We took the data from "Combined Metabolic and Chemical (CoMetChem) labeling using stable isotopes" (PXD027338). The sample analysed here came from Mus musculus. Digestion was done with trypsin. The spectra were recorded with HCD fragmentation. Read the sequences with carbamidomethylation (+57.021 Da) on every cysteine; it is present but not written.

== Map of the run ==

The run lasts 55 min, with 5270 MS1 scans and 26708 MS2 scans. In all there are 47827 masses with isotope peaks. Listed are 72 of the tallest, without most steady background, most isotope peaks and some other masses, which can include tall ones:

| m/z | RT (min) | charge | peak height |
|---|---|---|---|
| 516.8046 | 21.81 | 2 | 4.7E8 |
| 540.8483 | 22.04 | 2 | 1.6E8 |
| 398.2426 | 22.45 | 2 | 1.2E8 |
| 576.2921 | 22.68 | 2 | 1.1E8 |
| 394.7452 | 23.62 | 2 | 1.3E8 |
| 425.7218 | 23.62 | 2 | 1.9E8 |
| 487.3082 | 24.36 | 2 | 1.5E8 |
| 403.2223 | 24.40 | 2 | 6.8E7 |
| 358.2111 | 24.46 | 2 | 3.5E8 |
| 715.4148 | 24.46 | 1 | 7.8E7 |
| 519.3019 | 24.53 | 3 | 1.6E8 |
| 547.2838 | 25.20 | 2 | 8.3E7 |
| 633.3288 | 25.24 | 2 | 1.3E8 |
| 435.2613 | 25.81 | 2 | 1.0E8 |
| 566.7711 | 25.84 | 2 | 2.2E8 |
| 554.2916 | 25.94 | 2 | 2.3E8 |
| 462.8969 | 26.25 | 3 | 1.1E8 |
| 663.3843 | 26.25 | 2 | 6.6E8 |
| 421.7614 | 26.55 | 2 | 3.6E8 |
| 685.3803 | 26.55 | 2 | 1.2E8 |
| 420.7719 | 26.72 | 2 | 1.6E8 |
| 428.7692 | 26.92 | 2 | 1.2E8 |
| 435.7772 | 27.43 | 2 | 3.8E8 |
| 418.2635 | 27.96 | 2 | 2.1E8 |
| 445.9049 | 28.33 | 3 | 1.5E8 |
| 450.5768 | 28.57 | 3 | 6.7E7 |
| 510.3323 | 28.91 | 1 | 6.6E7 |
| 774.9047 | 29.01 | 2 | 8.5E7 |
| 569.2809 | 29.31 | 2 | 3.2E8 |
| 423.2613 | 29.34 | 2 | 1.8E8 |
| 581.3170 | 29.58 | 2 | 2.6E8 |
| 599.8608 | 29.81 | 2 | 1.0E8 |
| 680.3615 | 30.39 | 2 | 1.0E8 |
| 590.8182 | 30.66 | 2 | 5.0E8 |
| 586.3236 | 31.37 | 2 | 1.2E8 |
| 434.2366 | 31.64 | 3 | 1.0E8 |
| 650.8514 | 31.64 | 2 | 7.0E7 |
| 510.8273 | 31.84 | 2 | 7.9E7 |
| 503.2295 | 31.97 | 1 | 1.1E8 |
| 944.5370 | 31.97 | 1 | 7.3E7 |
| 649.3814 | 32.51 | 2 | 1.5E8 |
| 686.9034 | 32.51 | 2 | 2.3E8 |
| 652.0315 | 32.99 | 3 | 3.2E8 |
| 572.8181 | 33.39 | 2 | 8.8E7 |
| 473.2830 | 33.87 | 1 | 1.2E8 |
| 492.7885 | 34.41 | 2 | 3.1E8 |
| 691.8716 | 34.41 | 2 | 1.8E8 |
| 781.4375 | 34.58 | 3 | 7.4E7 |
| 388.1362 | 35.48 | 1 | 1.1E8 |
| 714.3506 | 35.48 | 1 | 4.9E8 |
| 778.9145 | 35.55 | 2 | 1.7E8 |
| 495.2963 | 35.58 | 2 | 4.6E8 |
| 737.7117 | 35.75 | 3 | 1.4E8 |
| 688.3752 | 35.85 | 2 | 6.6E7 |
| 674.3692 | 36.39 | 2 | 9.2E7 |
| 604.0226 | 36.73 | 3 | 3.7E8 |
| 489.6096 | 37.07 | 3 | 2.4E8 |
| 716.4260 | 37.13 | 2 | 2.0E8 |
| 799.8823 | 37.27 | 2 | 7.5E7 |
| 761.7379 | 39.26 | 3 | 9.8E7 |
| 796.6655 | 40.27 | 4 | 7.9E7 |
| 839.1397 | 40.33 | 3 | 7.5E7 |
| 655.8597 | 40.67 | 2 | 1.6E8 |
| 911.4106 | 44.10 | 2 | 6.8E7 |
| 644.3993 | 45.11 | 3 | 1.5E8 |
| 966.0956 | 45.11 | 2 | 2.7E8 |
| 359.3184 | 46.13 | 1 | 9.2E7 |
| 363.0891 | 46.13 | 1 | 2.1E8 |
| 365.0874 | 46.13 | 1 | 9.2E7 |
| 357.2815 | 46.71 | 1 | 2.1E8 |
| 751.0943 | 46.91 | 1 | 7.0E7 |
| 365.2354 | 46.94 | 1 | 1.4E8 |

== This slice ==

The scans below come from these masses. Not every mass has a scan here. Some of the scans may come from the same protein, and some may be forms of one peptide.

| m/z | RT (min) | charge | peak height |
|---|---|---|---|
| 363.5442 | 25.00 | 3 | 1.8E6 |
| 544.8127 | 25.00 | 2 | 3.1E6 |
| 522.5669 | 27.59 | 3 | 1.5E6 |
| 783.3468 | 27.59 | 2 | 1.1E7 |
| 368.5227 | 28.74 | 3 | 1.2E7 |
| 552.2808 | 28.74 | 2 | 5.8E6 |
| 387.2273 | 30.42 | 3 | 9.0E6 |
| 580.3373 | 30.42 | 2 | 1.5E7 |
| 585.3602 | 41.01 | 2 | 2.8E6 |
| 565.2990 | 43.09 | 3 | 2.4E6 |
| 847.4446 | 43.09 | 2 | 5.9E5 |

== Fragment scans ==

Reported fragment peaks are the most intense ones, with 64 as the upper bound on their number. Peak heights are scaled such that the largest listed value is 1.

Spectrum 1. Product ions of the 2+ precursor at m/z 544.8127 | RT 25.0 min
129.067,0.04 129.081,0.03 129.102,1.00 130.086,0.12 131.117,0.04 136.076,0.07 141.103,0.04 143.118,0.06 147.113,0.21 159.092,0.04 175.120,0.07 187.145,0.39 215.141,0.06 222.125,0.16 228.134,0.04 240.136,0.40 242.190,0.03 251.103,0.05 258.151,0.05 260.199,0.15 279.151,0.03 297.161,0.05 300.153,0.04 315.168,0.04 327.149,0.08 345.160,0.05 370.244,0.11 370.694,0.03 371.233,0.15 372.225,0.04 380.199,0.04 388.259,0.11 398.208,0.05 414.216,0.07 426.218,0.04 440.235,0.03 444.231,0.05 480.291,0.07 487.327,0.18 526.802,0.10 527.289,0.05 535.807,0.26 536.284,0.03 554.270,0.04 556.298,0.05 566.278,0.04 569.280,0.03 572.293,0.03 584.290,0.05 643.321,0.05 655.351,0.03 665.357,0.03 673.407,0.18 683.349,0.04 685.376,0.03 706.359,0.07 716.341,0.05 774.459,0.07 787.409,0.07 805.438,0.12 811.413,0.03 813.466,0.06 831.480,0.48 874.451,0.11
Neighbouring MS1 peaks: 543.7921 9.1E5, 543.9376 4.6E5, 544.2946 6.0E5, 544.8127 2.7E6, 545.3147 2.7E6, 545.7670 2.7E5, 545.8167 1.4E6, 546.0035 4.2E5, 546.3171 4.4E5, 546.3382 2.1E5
Fragment assignments:
- y1, 147.11
- y2, 260.20
- y3, 388.26
- y4, 487.33
- y5, 673.41
- y6, 774.46
- y7, 831.48
- y8^2, 480.29
- b3, 315.17
- y1-H2O, 129.10
- y1-NH3, 130.09
- y2-H2O, 242.19
- y3-NH3, 371.23
- y7-H2O, 813.47
- b2-H2O, 240.14
- b3-H2O, 297.16
- b4-H2O, 398.21
- b5-H2O, 584.29
- b6-H2O, 683.35
- b7-H2O, 811.41
- p-H2O^2, 535.81
- int. VQ, 228.13
- int. GTW-H2O, 327.15
- int. GTW, 345.16
- int. WVQ, 414.22
- Imm-W, 159.09
Leading candidate: EKGTWVQLK
Confidence in the match: high, 99%
Source protein: Large ribosomal subunit protein eL21 (Rpl21, O09167)

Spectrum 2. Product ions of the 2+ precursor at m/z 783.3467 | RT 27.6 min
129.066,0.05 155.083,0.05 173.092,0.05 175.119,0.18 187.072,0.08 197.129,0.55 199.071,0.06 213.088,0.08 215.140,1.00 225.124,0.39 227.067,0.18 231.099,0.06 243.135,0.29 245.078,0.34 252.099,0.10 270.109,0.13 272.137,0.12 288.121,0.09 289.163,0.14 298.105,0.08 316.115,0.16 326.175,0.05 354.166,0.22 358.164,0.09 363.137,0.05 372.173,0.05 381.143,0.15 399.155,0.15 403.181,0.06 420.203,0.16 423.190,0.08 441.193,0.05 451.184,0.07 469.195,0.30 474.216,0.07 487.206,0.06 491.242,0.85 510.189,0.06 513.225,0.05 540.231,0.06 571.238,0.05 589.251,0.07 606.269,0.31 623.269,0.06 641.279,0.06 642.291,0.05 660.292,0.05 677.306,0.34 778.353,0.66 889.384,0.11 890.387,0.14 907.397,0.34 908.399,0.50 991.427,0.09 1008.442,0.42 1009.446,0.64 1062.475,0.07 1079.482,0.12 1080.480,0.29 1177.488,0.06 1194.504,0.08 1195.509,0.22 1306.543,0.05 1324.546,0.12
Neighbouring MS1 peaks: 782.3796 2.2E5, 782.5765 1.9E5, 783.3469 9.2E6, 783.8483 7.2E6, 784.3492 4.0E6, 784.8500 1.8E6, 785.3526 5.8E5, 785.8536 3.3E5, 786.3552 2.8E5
Fragment assignments:
- y1, 175.12
- y2, 289.16
- y3, 420.20
- y4, 491.24
- y5, 606.27
- y6, 677.31
- y7, 778.35
- y8, 907.40
- y9, 1008.44
- y10, 1079.48
- y11, 1194.50
- b2, 243.14
- b3, 372.17
- b4, 487.21
- b8, 889.38
- y2-NH3, 272.14
- y3-NH3, 403.18
- y4-NH3, 474.22
- y9-NH3, 991.43
- y11-NH3, 1177.49
- b2-H2O, 225.12
- b3-H2O, 354.17
- b4-H2O, 469.20
- b5-H2O, 540.23
- b6-H2O, 641.28
- a2, 215.14
- int. AT-H2O, 155.08
- int. AT, 173.09
- int. DA, 187.07
- int. TE-H2O, 213.09
- int. ED-H2O, 227.07
- int. TE, 231.10
- int. ED, 245.08
- int. DAT-H2O, 270.11
- int. DAT, 288.12
- int. EDA-H2O, 298.11
- int. EDA, 316.12
- int. LED, 358.16
Leading candidate: ELEDATETADAMNR
Confidence in the match: high, 99%
Source protein: Myosin-9 (Myh9, Q8VDD5)

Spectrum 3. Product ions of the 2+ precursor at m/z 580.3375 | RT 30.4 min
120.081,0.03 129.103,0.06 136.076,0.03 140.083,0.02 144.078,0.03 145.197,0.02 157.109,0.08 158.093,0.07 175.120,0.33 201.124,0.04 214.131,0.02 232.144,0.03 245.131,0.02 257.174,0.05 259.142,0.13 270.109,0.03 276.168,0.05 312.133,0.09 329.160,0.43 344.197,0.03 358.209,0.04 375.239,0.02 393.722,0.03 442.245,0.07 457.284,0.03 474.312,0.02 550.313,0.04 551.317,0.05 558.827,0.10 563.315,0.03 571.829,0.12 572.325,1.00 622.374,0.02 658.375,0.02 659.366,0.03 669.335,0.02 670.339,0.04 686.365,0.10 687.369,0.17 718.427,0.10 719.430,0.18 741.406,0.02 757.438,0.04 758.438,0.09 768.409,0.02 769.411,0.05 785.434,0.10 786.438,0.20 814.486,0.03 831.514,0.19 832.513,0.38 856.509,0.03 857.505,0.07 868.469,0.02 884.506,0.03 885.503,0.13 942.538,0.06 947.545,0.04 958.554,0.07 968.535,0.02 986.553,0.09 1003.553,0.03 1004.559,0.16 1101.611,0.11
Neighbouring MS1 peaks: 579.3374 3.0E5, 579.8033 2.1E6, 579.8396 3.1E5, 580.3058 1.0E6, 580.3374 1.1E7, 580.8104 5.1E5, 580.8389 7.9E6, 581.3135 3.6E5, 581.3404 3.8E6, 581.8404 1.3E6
Fragment assignments:
- y1, 175.12
- y2, 276.17
- y3, 375.24
- y4, 474.31
- y6, 718.43
- y7, 831.51
- y9, 1003.55
- b2, 214.13
- b3, 329.16
- b4, 442.25
- b6, 686.37
- b7, 785.43
- b8, 884.51
- y1-H2O, 157.11
- y1-NH3, 158.09
- y2-NH3, 259.14
- y3-NH3, 358.21
- y4-NH3, 457.28
- y7-NH3, 814.49
- b3-NH3, 312.13
- b6-NH3, 669.34
- b7-NH3, 768.41
- b9-NH3, 968.54
- a6, 658.38
- a7, 757.44
- a8, 856.51
- p-NH3^2, 571.83
- int. PFV, 344.20
- Imm-F, 120.08
Leading candidate: RGDLPFVVTR
Confidence in the match: high, 99%
Source protein: Myosin-9 (Myh9, Q8VDD5)

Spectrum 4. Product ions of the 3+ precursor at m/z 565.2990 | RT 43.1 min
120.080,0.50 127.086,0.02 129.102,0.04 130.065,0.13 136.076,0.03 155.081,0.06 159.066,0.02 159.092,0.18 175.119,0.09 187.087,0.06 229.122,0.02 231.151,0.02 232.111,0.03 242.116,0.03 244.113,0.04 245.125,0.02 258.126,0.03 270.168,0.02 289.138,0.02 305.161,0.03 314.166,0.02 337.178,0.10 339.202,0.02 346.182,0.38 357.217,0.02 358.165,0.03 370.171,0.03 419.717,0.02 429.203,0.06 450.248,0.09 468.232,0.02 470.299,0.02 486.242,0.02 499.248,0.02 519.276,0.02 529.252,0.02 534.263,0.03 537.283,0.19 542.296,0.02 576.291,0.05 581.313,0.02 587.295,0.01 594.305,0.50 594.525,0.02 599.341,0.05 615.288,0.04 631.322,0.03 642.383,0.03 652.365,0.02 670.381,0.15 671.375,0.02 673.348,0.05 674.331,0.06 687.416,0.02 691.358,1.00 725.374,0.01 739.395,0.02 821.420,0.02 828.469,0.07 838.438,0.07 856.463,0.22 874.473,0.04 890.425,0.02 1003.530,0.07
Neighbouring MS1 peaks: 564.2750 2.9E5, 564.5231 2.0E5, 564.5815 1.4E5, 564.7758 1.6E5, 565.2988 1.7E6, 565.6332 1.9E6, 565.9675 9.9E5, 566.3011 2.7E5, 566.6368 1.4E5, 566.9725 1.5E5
Fragment assignments:
- y1, 175.12
- y4, 450.25
- y5, 537.28
- y6, 594.31
- y7, 691.36
- y7^2, 346.18
- y8^2, 419.72
- b3, 357.22
- b4, 470.30
- b5, 599.34
- b6, 670.38
- b7, 856.46
- b8, 1003.53
- y2-NH3, 305.16
- y5-H2O, 519.28
- y6-H2O, 576.29
- y6-NH3^2, 289.14
- y7-H2O, 673.35
- y7-NH3, 674.33
- y7-H2O^2, 337.18
- b3-H2O, 339.20
- b6-H2O, 652.37
- a6, 642.38
- a7, 828.47
- int. PG-CO, 127.09
- int. PG, 155.08
- int. LD, 229.12
- int. PGS, 242.12
- int. AW, 258.13
- int. DLE, 358.17
- int. DLEA, 429.20
- Imm-F, 120.08
- Imm-W, 159.09
Leading candidate: KLDLEAWFPGSGAFR
Confidence in the match: high, 99%
Source protein: Serine--tRNA ligase, cytoplasmic (Sars1, P26638)

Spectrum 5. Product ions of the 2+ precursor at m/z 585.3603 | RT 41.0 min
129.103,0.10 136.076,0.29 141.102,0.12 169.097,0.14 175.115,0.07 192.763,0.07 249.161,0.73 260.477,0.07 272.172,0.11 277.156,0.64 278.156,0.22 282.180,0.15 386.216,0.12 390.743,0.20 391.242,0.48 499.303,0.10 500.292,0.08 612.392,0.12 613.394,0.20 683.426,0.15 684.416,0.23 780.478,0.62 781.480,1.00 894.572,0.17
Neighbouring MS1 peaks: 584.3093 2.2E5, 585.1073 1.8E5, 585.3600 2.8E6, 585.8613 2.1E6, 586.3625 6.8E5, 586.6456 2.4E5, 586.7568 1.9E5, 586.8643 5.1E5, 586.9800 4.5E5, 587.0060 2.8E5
Fragment assignments:
- y2, 272.17
- y3, 386.22
- y4, 499.30
- y5, 612.39
- y6, 683.43
- y7, 780.48
- y7^2, 390.74
- b2, 277.16
- a2, 249.16
- int. PA-CO, 141.10
- int. PA, 169.10
- Imm-Y, 136.08
Leading candidate: YLLPAILNPR
Confidence in the match: high, 99%
Source protein: von Willebrand factor A domain-containing protein 5A (Vwa5a, Q99KC8)

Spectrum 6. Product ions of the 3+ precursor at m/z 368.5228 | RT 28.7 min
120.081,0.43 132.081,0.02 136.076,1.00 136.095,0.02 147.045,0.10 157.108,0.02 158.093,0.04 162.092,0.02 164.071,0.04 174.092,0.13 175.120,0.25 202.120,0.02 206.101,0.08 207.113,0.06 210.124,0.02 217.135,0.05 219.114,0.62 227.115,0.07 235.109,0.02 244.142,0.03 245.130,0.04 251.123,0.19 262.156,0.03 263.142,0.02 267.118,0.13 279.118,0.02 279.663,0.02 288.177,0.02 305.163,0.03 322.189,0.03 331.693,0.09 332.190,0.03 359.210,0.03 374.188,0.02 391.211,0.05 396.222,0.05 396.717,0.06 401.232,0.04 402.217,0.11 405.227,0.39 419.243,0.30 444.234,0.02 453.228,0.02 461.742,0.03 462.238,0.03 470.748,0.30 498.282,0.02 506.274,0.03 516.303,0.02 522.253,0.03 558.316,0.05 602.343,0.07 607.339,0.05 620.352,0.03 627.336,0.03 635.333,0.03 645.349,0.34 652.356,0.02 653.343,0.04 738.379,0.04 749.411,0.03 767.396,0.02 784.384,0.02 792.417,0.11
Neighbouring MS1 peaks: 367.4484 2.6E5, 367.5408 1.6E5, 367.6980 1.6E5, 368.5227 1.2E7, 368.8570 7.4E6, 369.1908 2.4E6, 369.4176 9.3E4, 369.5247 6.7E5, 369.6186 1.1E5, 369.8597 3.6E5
Fragment assignments:
- y1, 175.12
- y2, 322.19
- y3, 419.24
- y3^2, 210.12
- y4^2, 288.18
- y5^2, 331.69
- y6^2, 405.23
- y7^2, 470.75
- y1-H2O, 157.11
- y1-NH3, 158.09
- y2-NH3, 305.16
- y3-H2O, 401.23
- y3-NH3, 402.22
- y4-NH3, 558.32
- y4-NH3^2, 279.66
- y5-NH3, 645.35
- y6-NH3, 792.42
- y6-H2O^2, 396.22
- y6-NH3^2, 396.72
- y7-H2O^2, 461.74
- y7-NH3^2, 462.24
- a2, 267.12
- int. FS-CO, 207.11
- int. PF-CO, 217.14
- int. FS, 235.11
- int. SR, 244.14
- int. PF, 245.13
- int. MF-CO, 251.12
- int. MF, 279.12
- int. FSR, 391.21
- int. MFSR, 522.25
- Imm-F, 120.08
- Imm-Y, 136.08
Leading candidate: YMFSRPFR
Confidence in the match: high, 99%
Source protein: Large ribosomal subunit protein eL21 (Rpl21, O09167)

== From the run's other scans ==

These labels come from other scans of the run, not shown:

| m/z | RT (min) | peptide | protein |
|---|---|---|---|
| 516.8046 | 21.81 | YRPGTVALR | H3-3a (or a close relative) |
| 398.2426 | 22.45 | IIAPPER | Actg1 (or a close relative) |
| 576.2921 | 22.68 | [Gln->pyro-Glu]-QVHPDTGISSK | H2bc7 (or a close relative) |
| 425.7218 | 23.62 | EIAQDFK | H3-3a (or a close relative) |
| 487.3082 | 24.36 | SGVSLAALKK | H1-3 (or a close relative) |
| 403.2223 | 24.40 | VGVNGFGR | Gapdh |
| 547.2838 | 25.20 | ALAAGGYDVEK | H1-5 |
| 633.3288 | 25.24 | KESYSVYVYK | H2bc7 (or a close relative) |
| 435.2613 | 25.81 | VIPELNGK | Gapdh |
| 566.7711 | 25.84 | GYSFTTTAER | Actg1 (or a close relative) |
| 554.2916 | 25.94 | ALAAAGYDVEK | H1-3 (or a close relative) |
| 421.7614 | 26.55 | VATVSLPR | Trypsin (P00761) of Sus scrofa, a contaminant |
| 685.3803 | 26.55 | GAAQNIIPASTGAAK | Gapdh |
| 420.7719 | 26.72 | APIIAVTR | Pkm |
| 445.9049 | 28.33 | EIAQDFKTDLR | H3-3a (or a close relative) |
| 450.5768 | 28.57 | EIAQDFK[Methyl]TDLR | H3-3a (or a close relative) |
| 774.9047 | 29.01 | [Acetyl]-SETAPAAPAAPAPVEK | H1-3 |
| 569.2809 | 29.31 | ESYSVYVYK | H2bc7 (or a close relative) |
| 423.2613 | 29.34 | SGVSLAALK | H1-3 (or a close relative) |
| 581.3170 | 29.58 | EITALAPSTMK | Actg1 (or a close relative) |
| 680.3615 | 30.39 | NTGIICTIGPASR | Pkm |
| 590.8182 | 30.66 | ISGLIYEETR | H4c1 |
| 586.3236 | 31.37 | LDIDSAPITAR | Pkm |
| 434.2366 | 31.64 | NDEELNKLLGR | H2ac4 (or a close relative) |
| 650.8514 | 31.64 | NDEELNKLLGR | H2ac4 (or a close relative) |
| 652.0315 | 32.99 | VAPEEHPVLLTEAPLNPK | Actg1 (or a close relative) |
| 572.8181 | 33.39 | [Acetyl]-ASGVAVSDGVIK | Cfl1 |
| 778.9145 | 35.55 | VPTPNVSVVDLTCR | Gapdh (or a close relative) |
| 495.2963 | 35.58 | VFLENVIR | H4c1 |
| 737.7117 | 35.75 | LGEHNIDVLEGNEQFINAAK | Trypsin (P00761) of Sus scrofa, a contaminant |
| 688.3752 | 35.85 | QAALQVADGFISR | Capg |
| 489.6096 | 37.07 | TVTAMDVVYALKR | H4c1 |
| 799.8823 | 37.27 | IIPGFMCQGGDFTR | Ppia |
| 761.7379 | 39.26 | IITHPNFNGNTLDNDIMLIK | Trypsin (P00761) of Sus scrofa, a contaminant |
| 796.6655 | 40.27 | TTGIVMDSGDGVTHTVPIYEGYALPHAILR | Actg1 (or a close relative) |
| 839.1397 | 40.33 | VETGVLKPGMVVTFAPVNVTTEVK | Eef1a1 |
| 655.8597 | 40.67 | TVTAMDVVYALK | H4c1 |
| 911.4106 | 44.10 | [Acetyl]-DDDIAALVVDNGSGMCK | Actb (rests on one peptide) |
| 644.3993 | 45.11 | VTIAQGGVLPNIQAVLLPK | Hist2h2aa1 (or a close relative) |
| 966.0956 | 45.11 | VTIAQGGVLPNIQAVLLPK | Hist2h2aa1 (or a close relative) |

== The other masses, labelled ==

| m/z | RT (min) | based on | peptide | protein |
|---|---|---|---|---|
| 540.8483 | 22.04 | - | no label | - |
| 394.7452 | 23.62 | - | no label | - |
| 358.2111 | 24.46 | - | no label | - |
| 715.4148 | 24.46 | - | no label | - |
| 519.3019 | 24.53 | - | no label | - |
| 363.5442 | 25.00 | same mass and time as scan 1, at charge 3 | EKGTWVQLK | Rpl21 |
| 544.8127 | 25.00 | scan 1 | EKGTWVQLK | Rpl21 |
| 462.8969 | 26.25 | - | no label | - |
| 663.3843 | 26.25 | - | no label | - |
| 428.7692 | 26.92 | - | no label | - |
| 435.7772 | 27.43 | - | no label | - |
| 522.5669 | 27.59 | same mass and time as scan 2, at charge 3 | ELEDATETADAMNR | Myh9 |
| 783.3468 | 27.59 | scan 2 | ELEDATETADAMNR | Myh9 |
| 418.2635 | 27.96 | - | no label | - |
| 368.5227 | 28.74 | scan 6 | YMFSRPFR | Rpl21 |
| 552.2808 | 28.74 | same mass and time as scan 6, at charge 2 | YMFSRPFR | Rpl21 |
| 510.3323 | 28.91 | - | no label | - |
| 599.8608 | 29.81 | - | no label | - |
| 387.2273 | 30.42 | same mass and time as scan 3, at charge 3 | RGDLPFVVTR | Myh9 |
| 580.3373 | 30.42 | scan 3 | RGDLPFVVTR | Myh9 |
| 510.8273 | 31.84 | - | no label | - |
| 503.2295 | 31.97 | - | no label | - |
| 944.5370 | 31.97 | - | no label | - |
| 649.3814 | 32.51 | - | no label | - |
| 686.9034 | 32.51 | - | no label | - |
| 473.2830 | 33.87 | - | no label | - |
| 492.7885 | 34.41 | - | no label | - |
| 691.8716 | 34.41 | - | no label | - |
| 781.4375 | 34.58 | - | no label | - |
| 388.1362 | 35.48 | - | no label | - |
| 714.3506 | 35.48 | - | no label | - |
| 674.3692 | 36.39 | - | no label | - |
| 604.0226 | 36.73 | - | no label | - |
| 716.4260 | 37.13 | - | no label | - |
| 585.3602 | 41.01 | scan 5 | YLLPAILNPR | Vwa5a |
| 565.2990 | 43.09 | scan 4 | KLDLEAWFPGSGAFR | Sars1 |
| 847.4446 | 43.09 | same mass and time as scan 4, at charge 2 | KLDLEAWFPGSGAFR | Sars1 |
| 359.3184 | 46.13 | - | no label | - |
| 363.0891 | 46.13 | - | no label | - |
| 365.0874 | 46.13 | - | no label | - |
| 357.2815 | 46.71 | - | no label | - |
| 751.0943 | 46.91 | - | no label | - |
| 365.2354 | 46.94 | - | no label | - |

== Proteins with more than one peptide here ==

- Scans 1 and 6: 2 peptides of Large ribosomal subunit protein eL21 (Rpl21, O09167). These scans cover residues 13-20 and 121-129 of its 160 residues.
- Scans 2 and 3: 2 peptides of Myosin-9 (Myh9, Q8VDD5). These scans cover residues 1899-1912 and 1923-1932 of its 1960 residues.